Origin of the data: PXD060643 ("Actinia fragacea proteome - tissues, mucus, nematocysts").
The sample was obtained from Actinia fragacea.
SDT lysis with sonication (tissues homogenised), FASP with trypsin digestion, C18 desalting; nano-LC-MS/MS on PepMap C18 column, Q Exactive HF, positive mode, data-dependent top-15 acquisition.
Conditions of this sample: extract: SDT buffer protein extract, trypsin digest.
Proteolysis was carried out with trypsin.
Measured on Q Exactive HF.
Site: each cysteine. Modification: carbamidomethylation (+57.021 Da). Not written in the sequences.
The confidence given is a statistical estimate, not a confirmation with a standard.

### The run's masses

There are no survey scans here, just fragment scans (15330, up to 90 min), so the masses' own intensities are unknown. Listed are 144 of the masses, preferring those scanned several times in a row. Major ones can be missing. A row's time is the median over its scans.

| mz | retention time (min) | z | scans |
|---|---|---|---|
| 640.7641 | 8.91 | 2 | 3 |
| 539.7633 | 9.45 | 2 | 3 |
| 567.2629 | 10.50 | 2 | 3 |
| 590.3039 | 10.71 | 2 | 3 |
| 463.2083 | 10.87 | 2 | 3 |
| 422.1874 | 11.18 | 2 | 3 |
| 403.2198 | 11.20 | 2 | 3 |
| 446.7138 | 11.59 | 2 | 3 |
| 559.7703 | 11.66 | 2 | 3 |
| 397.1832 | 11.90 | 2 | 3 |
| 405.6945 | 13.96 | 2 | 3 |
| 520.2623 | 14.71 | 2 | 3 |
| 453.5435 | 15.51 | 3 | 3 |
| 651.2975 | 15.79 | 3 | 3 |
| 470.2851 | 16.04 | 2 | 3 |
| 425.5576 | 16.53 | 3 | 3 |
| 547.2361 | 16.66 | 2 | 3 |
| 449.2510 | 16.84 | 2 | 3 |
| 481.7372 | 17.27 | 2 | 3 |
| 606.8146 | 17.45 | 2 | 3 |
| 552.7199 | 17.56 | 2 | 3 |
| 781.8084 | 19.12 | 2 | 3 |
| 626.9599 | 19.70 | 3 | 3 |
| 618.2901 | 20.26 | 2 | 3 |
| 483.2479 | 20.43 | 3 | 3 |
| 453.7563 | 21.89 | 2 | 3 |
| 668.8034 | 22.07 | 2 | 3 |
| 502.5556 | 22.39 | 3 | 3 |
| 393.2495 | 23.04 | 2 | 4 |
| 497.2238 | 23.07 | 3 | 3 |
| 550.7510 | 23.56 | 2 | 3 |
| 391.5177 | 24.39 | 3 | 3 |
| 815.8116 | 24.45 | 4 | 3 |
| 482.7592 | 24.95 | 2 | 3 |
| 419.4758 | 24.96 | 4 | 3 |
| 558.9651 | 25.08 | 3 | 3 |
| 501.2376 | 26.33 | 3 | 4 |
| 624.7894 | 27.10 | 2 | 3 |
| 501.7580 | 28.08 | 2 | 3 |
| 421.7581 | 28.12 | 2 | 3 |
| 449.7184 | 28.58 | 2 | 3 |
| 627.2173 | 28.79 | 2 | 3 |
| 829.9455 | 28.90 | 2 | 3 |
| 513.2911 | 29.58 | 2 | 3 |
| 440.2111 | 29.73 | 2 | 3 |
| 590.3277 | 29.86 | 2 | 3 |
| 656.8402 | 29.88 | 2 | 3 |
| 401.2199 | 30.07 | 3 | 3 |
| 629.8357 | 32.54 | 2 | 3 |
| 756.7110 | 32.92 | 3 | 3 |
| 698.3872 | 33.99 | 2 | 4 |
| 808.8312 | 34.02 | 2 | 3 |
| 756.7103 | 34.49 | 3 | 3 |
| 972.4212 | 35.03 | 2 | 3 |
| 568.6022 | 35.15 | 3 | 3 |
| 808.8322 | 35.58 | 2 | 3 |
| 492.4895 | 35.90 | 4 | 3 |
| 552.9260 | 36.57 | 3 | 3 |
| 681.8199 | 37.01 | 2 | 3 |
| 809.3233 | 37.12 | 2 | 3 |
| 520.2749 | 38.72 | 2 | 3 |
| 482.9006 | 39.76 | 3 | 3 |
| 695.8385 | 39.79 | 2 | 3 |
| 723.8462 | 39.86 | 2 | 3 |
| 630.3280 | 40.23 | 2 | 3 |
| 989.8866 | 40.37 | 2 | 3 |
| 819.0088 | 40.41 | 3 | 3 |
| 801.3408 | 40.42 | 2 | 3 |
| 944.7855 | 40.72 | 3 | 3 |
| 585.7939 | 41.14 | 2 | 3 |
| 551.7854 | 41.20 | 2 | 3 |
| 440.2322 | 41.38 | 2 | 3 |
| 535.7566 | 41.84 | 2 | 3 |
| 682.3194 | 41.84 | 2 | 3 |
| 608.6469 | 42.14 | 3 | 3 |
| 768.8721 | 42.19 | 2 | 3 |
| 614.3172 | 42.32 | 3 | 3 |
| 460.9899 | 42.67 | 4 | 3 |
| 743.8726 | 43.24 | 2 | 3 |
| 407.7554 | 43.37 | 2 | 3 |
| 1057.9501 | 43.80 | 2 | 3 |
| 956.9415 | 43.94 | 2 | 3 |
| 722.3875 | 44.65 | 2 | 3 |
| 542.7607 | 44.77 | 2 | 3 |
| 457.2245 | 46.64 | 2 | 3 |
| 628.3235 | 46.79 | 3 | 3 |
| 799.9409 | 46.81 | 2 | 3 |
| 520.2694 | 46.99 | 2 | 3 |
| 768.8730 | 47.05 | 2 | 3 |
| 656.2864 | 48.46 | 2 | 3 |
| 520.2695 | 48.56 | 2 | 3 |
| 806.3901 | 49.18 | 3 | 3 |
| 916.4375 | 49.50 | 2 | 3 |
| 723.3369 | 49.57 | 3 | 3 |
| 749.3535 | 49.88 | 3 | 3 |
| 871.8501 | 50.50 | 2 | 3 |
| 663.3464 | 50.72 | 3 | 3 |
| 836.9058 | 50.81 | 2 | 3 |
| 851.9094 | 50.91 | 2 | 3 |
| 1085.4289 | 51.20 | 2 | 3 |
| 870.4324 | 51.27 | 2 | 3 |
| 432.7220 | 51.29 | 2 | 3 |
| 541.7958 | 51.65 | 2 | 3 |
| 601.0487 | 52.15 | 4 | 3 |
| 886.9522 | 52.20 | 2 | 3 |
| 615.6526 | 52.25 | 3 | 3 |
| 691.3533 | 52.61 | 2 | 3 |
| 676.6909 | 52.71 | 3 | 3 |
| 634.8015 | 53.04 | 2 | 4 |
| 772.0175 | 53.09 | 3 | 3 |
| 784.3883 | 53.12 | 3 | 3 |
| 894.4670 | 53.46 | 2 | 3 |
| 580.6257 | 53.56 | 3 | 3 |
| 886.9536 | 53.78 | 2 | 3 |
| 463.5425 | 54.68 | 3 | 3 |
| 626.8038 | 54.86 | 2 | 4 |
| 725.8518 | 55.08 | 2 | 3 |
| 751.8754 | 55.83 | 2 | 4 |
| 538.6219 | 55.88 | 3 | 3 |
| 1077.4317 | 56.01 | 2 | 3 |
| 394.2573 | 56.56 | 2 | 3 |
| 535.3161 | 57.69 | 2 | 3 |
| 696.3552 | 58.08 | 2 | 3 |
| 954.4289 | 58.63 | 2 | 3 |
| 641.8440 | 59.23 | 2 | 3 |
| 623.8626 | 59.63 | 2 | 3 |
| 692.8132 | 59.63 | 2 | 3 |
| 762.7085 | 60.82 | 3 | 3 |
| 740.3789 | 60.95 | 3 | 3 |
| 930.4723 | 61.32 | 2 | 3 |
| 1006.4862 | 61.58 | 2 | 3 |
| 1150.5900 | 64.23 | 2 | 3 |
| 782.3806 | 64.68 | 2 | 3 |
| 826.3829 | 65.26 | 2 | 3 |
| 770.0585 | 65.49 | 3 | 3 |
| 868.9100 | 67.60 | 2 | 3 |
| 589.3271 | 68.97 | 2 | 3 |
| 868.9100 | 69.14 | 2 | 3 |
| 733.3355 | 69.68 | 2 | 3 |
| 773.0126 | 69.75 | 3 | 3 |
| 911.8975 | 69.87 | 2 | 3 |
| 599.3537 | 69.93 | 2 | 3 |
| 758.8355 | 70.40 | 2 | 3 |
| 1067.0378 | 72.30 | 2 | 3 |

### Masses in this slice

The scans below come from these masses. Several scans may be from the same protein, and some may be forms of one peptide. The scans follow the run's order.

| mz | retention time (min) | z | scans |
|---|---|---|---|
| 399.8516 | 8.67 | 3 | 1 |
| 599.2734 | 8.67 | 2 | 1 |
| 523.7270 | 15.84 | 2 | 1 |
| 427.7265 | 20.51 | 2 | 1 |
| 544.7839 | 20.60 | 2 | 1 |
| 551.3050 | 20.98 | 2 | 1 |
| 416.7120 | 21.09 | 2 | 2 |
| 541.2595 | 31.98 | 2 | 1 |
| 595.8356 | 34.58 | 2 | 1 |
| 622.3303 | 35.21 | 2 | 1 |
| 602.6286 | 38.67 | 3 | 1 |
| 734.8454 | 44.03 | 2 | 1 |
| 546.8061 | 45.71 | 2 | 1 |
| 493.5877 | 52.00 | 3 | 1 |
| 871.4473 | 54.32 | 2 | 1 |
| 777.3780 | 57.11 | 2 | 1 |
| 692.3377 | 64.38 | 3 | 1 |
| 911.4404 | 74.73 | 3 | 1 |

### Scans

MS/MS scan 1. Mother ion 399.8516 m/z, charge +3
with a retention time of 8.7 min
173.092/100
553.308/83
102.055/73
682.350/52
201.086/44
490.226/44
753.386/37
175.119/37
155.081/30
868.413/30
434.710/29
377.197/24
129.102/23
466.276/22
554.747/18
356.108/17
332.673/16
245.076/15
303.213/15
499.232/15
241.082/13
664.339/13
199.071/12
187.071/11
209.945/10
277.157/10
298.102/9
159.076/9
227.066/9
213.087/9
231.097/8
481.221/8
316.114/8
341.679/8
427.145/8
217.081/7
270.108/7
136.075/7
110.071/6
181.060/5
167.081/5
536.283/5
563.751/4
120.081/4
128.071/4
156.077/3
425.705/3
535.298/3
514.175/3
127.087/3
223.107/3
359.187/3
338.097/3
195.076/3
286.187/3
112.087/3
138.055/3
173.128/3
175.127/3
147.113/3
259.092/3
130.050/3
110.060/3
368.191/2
Proposed peptide: AEEDAESYKR [very high]
Protein: Tropomyosin-2-like (LOC116287308, A0A6P8H2K8, Actinia tenebrosa)
What each peak is:
mz,ion
175.119,y1 +R
303.213,y2 +K
466.276,y3 +Y
553.308,y4 +S
277.157,y4++
682.350,y5 +E
341.679,y5++
753.386,y6 +A
377.197,y6++
868.413,y7 +D
434.710,y7++
499.232,y8++ +E
563.751,y9++ +E
201.086,b2 +AE
286.187,y2-NH3
535.298,y4-H2O
536.283,y4-NH3
664.339,y5-H2O
332.673,y5-H2O++
368.191,y6-H2O++
425.705,y7-H2O++
490.226,y8-H2O++
554.747,y9-H2O++
427.145,b4-H2O
173.092,a2
159.076,int(DA-CO)
187.071,int(DA)
199.071,int(ES-H2O)
217.081,int(ES)
227.066,int(ED-H2O)
231.097,int(EE-CO)
241.082,int(EE-H2O)
245.076,int(ED)
259.092,int(EE)
298.102,int(EDA-H2O)
316.114,int(EDA)
102.055,imm(E)
112.087,imm(R-NH3)
136.075,imm(Y)

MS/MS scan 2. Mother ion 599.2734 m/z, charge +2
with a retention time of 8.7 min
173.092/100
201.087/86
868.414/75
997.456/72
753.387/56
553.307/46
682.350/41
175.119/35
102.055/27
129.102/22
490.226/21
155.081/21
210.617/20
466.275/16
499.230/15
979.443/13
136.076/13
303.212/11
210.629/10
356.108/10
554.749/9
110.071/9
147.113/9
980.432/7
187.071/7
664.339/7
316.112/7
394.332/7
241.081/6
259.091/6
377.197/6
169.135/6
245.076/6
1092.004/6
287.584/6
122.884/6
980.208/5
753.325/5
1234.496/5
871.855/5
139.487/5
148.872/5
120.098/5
Same neutral mass as scan 1, in a different charge state and at about the same time. Shared peaks include that scan's y2, y3, y4, y5, y6, y6++, y7 and y8++.
Proposed peptide: AEEDAESYKR [very high]
Protein: Tropomyosin-2-like (LOC116287308, A0A6P8H2K8, Actinia tenebrosa)
What each peak is:
mz,ion
175.119,y1 +R
303.212,y2 +K
466.275,y3 +Y
553.307,y4 +S
682.350,y5 +E
753.387,y6 +A
377.197,y6++
868.414,y7 +D
997.456,y8 +E
499.230,y8++
201.087,b2 +AE
664.339,y5-H2O
979.443,y8-H2O
980.432,y8-NH3
490.226,y8-H2O++
554.749,y9-H2O++
173.092,a2
187.071,int(DA)
241.081,int(EE-H2O)
245.076,int(ED)
259.091,int(EE)
316.112,int(EDA)
102.055,imm(E)
136.076,imm(Y)

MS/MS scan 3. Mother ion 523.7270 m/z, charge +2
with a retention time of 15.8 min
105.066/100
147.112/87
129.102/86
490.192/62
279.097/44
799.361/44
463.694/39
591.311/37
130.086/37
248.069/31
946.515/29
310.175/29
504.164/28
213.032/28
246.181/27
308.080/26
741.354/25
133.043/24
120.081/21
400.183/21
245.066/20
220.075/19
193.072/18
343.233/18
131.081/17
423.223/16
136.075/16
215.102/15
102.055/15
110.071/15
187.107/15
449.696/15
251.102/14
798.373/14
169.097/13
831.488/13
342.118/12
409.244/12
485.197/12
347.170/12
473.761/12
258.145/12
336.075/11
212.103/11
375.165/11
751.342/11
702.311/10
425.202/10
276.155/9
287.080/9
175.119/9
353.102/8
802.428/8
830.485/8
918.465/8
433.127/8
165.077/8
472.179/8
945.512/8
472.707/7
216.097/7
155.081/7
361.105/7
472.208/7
Proposed peptide: unassigned

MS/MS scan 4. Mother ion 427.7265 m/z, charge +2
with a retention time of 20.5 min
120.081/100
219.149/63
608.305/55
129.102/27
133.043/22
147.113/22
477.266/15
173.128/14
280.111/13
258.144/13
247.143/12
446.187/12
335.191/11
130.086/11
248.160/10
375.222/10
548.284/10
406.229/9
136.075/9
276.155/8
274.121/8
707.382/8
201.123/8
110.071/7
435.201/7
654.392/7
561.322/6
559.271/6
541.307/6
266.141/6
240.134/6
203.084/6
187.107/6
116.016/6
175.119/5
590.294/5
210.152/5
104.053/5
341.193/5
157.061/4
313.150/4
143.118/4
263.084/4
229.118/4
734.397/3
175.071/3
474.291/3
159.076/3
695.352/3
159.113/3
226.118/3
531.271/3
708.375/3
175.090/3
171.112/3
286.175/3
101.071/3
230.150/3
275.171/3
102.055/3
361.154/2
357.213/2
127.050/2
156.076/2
Proposed peptide: FVMAASTK [very high]
Protein: Inositol-1-monophosphatase (LOC116296610, A0A6P8I709, Actinia tenebrosa)
What each peak is:
mz,ion
147.113,y1 +K
248.160,y2 +T
335.191,y3 +S
406.229,y4 +A
477.266,y5 +A
608.305,y6 +M
247.143,b2 +FV
129.102,y1-H2O
130.086,y1-NH3
230.150,y2-H2O
590.294,y6-H2O
219.149,a2
159.076,int(AS)
175.090,int(MA-CO)
203.084,int(MA)
274.121,int(MAA)
361.154,int(MAAS)
104.053,imm(M)
120.081,imm(F)

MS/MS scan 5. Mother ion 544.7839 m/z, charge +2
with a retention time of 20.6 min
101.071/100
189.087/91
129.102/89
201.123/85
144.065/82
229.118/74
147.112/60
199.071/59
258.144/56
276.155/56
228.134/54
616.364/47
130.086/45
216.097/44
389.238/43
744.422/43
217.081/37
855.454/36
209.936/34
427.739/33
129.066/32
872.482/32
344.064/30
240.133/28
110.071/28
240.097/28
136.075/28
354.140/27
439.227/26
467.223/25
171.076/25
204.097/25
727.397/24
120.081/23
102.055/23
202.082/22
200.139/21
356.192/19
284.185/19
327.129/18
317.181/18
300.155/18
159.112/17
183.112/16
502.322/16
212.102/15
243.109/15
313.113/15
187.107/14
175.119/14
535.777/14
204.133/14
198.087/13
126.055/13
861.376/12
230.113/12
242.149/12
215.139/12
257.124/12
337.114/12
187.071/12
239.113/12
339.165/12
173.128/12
Proposed peptide: DTQQNLIEK [very high]
Protein: DBH-like monooxygenase protein 2 homolog (LOC116291339, A0A6P8HF57, Actinia tenebrosa)
What each peak is:
mz,ion
147.112,y1 +K
276.155,y2 +E
389.238,y3 +I
502.322,y4 +L
616.364,y5 +N
744.422,y6 +Q
872.482,y7 +Q
217.081,b2 +DT
129.102,y1-H2O
130.086,y1-NH3
258.144,y2-H2O
727.397,y6-NH3
855.454,y7-NH3
427.739,y7-H2O++
199.071,b2-H2O
327.129,b3-H2O
189.087,a2
535.777,parent-H2O++
356.192,int(QNL)
101.071,imm(Q)
102.055,imm(E)

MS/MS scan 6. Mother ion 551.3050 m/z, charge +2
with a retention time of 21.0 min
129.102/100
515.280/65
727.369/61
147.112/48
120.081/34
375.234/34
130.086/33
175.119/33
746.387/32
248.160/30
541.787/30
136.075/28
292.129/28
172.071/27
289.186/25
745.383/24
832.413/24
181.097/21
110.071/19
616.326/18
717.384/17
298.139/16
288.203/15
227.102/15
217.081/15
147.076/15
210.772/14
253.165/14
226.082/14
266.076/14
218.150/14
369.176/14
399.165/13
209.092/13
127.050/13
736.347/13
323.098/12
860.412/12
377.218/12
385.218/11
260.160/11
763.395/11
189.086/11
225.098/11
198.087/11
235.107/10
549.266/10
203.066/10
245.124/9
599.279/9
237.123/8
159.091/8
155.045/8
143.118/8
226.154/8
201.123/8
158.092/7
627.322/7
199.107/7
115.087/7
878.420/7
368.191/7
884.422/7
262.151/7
Proposed peptide: LRDLNDISR [very high]
Protein: Tropomyosin-2-like (LOC116287308, A0A6P8H2K8, Actinia tenebrosa)
What each peak is:
mz,ion
175.119,y1 +R
262.151,y2 +S
375.234,y3 +I
717.384,y6 +LND
832.413,y7 +D
385.218,b3 +LRD
727.369,b6 +LND
158.092,y1-NH3
245.124,y2-NH3
237.123,y4-NH3++
253.165,b2-NH3
368.191,b3-NH3

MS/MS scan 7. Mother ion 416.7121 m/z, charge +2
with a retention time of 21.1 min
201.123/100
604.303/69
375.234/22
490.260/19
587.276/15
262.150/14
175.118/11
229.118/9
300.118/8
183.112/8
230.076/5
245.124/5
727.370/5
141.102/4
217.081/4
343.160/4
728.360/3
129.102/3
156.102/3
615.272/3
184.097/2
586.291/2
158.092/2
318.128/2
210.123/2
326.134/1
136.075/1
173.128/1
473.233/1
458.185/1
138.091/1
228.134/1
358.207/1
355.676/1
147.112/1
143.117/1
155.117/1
Against scan 6, this peptide measures about 269.19 Da lighter. Recurring here: scan 6's y1, y2 and y3. Moved by the same mass: that scan's b6 to 458.185 (b4 here).
Proposed peptide: DLNDISR [very high]
Protein: Tropomyosin-2-like (LOC116287308, A0A6P8H2K8, Actinia tenebrosa)
What each peak is:
mz,ion
175.118,y1 +R
262.150,y2 +S
375.234,y3 +I
490.260,y4 +D
604.303,y5 +N
229.118,b2 +DL
343.160,b3 +N
458.185,b4 +D
158.092,y1-NH3
245.124,y2-NH3
358.207,y3-NH3
473.233,y4-NH3
586.291,y5-H2O
587.276,y5-NH3
326.134,b3-NH3
201.123,a2
228.134,int(LN)
230.076,int(ND)

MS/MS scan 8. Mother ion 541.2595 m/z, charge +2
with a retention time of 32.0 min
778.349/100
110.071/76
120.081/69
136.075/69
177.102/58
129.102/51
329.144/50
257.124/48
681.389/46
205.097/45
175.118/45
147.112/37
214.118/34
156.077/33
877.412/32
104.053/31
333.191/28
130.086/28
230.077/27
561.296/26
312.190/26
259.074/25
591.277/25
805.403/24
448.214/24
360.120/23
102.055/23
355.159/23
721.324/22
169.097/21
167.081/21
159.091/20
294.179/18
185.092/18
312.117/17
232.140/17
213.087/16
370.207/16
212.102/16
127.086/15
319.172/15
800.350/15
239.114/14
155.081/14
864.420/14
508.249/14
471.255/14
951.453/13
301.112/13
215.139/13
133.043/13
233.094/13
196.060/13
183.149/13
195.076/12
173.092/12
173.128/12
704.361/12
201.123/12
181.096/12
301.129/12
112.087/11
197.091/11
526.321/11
Proposed peptide: GFVGCIESGR [very high]
Protein: Protein crumbs-like (LOC116293790, A0A6P8HPW3, Actinia tenebrosa)
What each peak is:
mz,ion
175.118,y1 +R
232.140,y2 +G
319.172,y3 +S
448.214,y4 +E
561.296,y5 +I
721.324,y6 +C
778.349,y7 +G
877.412,y8 +V
205.097,b2 +GF
177.102,a2
102.055,imm(E)
112.087,imm(R-NH3)
120.081,imm(F)
133.043,imm(C(cam))

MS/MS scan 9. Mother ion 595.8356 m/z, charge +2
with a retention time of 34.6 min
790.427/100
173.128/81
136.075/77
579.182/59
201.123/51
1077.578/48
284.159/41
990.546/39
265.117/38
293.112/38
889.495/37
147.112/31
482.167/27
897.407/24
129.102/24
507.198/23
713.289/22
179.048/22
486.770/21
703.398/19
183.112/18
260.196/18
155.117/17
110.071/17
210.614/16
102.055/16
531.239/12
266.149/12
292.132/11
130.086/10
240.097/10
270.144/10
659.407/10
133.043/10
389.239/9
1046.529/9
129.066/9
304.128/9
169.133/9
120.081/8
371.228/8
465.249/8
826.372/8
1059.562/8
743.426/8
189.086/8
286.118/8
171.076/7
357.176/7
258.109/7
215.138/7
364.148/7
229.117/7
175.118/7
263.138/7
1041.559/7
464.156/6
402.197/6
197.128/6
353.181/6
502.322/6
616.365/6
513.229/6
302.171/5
Proposed peptide: ISTVSSNLELK [very high]
Protein: SH3 domain-binding glutamic acid-rich-like protein 3 (LOC116303172, A0A6P8IQ09, Actinia tenebrosa)
What each peak is:
mz,ion
147.112,y1 +K
260.196,y2 +L
389.239,y3 +E
502.322,y4 +L
616.365,y5 +N
703.398,y6 +S
790.427,y7 +S
889.495,y8 +V
990.546,y9 +T
1077.578,y10 +S
201.123,b2 +IS
302.171,b3 +T
129.102,y1-H2O
130.086,y1-NH3
371.228,y3-H2O
486.770,y9-H2O++
1059.562,y10-H2O
183.112,b2-H2O
284.159,b3-H2O
173.128,a2
171.076,int(ST-H2O)
189.086,int(ST)
357.176,int(NLE)
402.197,int(SSNL)
102.055,imm(E)

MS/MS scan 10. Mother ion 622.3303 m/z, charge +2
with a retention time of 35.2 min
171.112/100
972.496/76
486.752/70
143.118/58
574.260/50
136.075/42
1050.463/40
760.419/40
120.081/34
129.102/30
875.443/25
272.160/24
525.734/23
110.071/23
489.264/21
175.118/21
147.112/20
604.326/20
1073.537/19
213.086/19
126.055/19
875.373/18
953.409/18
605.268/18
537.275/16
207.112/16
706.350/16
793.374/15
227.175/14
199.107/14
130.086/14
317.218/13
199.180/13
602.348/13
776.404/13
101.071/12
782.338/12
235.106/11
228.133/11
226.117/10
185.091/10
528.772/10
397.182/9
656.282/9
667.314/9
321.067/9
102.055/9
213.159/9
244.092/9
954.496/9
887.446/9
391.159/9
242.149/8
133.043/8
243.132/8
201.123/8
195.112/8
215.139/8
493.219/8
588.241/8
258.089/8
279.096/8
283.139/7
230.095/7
Proposed peptide: AVTPDGTLGDGLK [very high]
Protein: Basic proline-rich protein-like (LOC116304569, A0A6P8IVP7, Actinia tenebrosa)
What each peak is:
mz,ion
147.112,y1 +K
317.218,y3 +GL
489.264,y5 +GD
602.348,y6 +L
760.419,y8 +GT
875.443,y9 +D
972.496,y10 +P
486.752,y10++
1073.537,y11 +T
537.275,y11++
171.112,b2 +AV
272.160,b3 +T
129.102,y1-H2O
130.086,y1-NH3
143.118,a2
185.091,int(PD-CO)
199.107,int(TP)
201.123,int(VT)
213.086,int(PD)
215.139,int(TL)

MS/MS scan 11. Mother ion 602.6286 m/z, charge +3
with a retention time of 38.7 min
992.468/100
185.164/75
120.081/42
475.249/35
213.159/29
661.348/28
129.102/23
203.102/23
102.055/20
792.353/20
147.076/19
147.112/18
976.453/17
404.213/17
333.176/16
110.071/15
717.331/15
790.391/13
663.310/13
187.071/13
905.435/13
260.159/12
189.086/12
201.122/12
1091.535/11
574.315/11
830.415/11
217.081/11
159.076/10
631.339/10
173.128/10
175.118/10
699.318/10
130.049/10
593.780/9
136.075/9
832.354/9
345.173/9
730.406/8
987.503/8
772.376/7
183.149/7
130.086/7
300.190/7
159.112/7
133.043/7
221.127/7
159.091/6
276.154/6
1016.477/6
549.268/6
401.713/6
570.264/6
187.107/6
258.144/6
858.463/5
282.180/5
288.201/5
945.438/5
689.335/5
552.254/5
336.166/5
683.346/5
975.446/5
Proposed peptide: FPTHSFIGEESVAAGEK [very high]
Protein: Inositol-1-monophosphatase (LOC116296610, A0A6P8I709, Actinia tenebrosa)
What each peak is:
mz,ion
147.112,y1 +K
276.154,y2 +E
333.176,y3 +G
404.213,y4 +A
475.249,y5 +A
574.315,y6 +V
661.348,y7 +S
790.391,y8 +E
976.453,y10 +GE
570.264,b5
717.331,b6 +F
830.415,b7 +I
1016.477,b9 +GE
129.102,y1-H2O
130.086,y1-NH3
258.144,y2-H2O
772.376,y8-H2O
552.254,b5-H2O
699.318,b6-H2O
689.335,a6
336.166,int(PTH)
683.346,int(PTHSFI)
102.055,imm(E)
110.071,imm(H)
120.081,imm(F)

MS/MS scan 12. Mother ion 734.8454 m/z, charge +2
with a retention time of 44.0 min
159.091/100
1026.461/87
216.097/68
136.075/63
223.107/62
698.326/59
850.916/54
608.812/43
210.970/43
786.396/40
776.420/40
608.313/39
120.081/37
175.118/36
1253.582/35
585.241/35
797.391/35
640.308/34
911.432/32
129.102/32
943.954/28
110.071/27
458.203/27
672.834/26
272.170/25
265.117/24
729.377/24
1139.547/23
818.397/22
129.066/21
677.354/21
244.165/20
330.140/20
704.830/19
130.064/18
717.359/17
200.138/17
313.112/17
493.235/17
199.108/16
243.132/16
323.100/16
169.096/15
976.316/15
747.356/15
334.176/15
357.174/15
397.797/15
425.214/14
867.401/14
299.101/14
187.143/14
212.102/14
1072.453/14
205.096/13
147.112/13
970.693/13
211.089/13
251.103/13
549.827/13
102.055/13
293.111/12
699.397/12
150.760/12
Proposed peptide: TNNLDNVICSYR [very high]
Protein: Anthrax toxin receptor 1-like (LOC116308319, A0A6P8JDL8, Actinia tenebrosa)
What each peak is:
mz,ion
175.118,y1 +R
425.214,y3 +SY
585.241,y4 +C
698.326,y5 +I
797.391,y6 +V
911.432,y7 +N
1026.461,y8 +D
1139.547,y9 +L
1253.582,y10 +N
216.097,b2 +TN
330.140,b3 +N
313.112,b3-NH3
136.075,imm(Y)

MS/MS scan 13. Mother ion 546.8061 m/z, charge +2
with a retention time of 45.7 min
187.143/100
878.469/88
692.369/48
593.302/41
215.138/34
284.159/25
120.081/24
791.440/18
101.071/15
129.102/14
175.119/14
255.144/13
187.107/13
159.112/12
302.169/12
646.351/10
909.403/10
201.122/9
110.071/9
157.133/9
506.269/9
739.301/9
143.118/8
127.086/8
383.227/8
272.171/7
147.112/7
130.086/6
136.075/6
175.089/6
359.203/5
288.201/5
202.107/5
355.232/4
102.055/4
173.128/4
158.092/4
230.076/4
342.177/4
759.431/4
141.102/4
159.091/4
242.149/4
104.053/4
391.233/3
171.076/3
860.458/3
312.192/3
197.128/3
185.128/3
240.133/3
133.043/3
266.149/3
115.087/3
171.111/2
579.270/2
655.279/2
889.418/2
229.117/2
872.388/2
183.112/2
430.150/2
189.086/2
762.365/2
Proposed peptide: TLSVVSFSPR [very high]
Protein: ZP domain-containing protein-like (LOC116301743, A0A6P8IJU4, Actinia tenebrosa)
What each peak is:
mz,ion
175.119,y1 +R
272.171,y2 +P
359.203,y3 +S
506.269,y4 +F
593.302,y5 +S
692.369,y6 +V
791.440,y7 +V
878.469,y8 +S
215.138,b2 +TL
302.169,b3 +S
158.092,y1-NH3
255.144,y2-NH3
342.177,y3-NH3
860.458,y8-H2O
197.128,b2-H2O
284.159,b3-H2O
383.227,b4-H2O
187.143,a2
159.112,int(SV-CO)
173.128,int(LS-CO)
183.112,int(LS-H2O)
187.107,int(SV)
201.122,int(LS)
120.081,imm(F)

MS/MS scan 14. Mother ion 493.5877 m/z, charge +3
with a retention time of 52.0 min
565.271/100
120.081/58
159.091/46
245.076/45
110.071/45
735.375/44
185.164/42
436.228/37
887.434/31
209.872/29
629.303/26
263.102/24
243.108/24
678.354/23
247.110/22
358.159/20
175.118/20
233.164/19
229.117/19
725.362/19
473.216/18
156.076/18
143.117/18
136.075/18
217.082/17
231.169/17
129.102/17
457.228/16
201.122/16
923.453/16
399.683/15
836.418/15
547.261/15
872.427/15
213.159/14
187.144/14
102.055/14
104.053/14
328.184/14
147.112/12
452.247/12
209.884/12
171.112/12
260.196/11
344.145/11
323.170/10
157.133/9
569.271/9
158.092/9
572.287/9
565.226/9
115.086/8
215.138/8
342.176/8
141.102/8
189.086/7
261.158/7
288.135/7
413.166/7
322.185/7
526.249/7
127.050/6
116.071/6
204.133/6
Proposed peptide: VLDEVSTGIENFR [very high]
Protein: Tropomyosin-2-like (LOC116287308, A0A6P8H2K8, Actinia tenebrosa)
What each peak is:
mz,ion
175.118,y1 +R
322.185,y2 +F
436.228,y3 +N
565.271,y4 +E
678.354,y5 +I
735.375,y6 +G
836.418,y7 +T
923.453,y8 +S
213.159,b2 +VL
328.184,b3 +D
457.228,b4 +E
158.092,y1-NH3
547.261,y4-H2O
185.164,a2
344.145,int(DEV)
358.159,int(LDE)
102.055,imm(E)
120.081,imm(F)

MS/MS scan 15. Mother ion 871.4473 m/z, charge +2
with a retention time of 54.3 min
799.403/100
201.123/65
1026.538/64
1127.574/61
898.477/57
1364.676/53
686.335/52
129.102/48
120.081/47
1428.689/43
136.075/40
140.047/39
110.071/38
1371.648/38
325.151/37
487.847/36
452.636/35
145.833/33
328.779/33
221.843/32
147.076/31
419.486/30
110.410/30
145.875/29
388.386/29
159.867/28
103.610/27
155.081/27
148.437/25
Proposed peptide: TVLGPM[Oxidation]TQVSNIYFR [very high]
Protein: Basic proline-rich protein-like (LOC116304569, A0A6P8IVP7, Actinia tenebrosa)
What each peak is:
mz,ion
799.403,y6
898.477,y7 +V
1026.538,y8 +Q
1127.574,y9 +T
1371.648,y11 +PM[Oxidation]
686.335,y11++
1428.689,y12 +G
201.123,b2 +TV
155.081,int(GP)
120.081,imm(F)
136.075,imm(Y)

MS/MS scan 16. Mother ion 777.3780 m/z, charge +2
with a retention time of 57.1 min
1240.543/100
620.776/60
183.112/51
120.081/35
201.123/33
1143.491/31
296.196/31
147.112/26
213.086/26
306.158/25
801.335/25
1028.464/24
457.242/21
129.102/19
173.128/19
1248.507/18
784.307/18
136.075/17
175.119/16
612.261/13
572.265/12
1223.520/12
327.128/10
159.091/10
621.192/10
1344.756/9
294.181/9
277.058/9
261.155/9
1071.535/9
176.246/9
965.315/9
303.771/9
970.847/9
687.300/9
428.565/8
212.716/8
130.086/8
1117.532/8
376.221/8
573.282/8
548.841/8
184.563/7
Proposed peptide: VTLPDNLNDDYFK [very high]
Protein: Large ribosomal subunit protein eL6 (LOC116291922, A0A6P8HF32, Actinia tenebrosa)
What each peak is:
mz,ion
147.112,y1 +K
294.181,y2 +F
457.242,y3 +Y
572.265,y4 +D
687.300,y5 +D
801.335,y6 +N
1028.464,y8 +NL
1143.491,y9 +D
1240.543,y10 +P
620.776,y10++
201.123,b2 +VT
129.102,y1-H2O
130.086,y1-NH3
784.307,y6-NH3
1223.520,y10-NH3
612.261,y10-NH3++
183.112,b2-H2O
296.196,b3-H2O
173.128,a2
213.086,int(PD)
327.128,int(PDN)
120.081,imm(F)
136.075,imm(Y)

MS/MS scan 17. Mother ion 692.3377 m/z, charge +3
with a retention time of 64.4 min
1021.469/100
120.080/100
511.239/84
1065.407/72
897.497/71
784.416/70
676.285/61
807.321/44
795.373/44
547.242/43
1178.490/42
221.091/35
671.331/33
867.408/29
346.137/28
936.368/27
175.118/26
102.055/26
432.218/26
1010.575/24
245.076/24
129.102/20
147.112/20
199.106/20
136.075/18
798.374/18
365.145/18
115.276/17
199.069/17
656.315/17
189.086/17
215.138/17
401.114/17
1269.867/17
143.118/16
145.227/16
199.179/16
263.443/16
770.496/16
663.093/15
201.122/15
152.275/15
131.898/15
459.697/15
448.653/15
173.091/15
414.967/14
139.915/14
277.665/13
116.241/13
Proposed peptide: KIEDANLLIEEMEDEAGR [very high]
Protein: Vesicle transport through interaction with t-SNAREs homolog 1B-like (LOC116302722, A0A6P8IM80, Actinia tenebrosa)
What each peak is:
mz,ion
175.118,y1 +R
432.218,y4 +EAG
547.242,y5 +D
676.285,y6 +E
807.321,y7 +M
936.368,y8 +E
1065.407,y9 +E
1178.490,y10 +I
795.373,y14++
671.331,b6
784.416,b7 +L
897.497,b8 +L
1010.575,b9 +I
102.055,imm(E)

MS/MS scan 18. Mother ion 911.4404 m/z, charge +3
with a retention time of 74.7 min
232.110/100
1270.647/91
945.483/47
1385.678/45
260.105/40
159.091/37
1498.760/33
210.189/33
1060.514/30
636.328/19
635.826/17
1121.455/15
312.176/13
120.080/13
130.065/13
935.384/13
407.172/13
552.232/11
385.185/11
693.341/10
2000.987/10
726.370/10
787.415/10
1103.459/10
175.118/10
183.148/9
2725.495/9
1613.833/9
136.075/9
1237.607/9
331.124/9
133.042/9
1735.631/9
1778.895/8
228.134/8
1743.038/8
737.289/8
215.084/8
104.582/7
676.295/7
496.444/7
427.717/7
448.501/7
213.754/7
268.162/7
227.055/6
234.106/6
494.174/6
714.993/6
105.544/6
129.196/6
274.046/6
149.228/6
Proposed peptide: CVFTDNPTWIIDPIDGTTNFIHR [very high]
Protein: Inositol-1-monophosphatase (LOC116296610, A0A6P8I709, Actinia tenebrosa)
What each peak is:
mz,ion
175.118,y1 +R
312.176,y2 +H
787.415,y6
945.483,y8 +GT
1060.514,y9 +D
1270.647,y11 +PI
635.826,y11++
1385.678,y12 +D
693.341,y12++
1498.760,y13 +I
260.105,b2 +CV
407.172,b3 +F
737.289,b6 +TDN
935.384,b8 +PT
1121.455,b9 +W
1103.459,b9-H2O
133.042,a1
232.110,a2
331.124,int(TDN)
385.185,int(PTW)
120.080,imm(F)
159.091,imm(W)
636.328,y11++ 13C

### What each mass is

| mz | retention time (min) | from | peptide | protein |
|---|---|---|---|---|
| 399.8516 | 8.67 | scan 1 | AEEDAESYKR | Tropomyosin-2-like (A0A6P8H2K8) |
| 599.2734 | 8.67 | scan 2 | AEEDAESYKR | Tropomyosin-2-like (A0A6P8H2K8) |
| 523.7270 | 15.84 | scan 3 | not assigned | - |
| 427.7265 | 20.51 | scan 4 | FVMAASTK | Inositol-1-monophosphatase (A0A6P8I709) |
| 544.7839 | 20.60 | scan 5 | DTQQNLIEK | DBH-like monooxygenase protein 2 homolog (A0A6P8HF57) |
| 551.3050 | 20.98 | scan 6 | LRDLNDISR | Tropomyosin-2-like (A0A6P8H2K8) |
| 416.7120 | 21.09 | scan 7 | DLNDISR | Tropomyosin-2-like (A0A6P8H2K8) |
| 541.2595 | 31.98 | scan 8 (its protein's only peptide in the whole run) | GFVGCIESGR | Protein crumbs-like (A0A6P8HPW3) (rests on one peptide) |
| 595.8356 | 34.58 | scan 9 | ISTVSSNLELK | SH3 domain-binding glutamic acid-rich-like protein 3 (A0A6P8IQ09) |
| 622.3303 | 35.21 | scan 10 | AVTPDGTLGDGLK | Basic proline-rich protein-like (A0A6P8IVP7) |
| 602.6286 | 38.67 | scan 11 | FPTHSFIGEESVAAGEK | Inositol-1-monophosphatase (A0A6P8I709) |
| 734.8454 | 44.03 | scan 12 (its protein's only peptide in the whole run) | TNNLDNVICSYR | Anthrax toxin receptor 1-like (A0A6P8JDL8) (rests on one peptide) |
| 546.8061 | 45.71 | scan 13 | TLSVVSFSPR | ZP domain-containing protein-like (A0A6P8IJU4) |
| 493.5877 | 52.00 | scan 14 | VLDEVSTGIENFR | Tropomyosin-2-like (A0A6P8H2K8) |
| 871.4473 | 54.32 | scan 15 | TVLGPM[Oxidation]TQVSNIYFR | Basic proline-rich protein-like (A0A6P8IVP7) |
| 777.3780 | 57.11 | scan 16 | VTLPDNLNDDYFK | Large ribosomal subunit protein eL6 (A0A6P8HF32) |
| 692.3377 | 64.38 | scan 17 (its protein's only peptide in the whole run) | KIEDANLLIEEMEDEAGR | Vesicle transport through interaction with t-SNAREs homolog 1B-like (A0A6P8IM80) (rests on one peptide) |
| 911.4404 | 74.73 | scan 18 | CVFTDNPTWIIDPIDGTTNFIHR | Inositol-1-monophosphatase (A0A6P8I709) |

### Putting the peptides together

- Scans 1, 2, 6, 7 and 14: 4 peptides of Tropomyosin-2-like (LOC116287308, A0A6P8H2K8, Actinia tenebrosa). These scans cover residues 44-53, 122-130 and 215-227 of its 248 residues.
- Scans 4, 11 and 18: 3 peptides of Inositol-1-monophosphatase (LOC116296610, A0A6P8I709, Actinia tenebrosa). These scans cover residues 62-101 and 251-258 of its 276 residues.
- Scans 10 and 15: 2 peptides of Basic proline-rich protein-like (LOC116304569, A0A6P8IVP7, Actinia tenebrosa). These scans cover residues 234-248 and 281-293 of its 302 residues.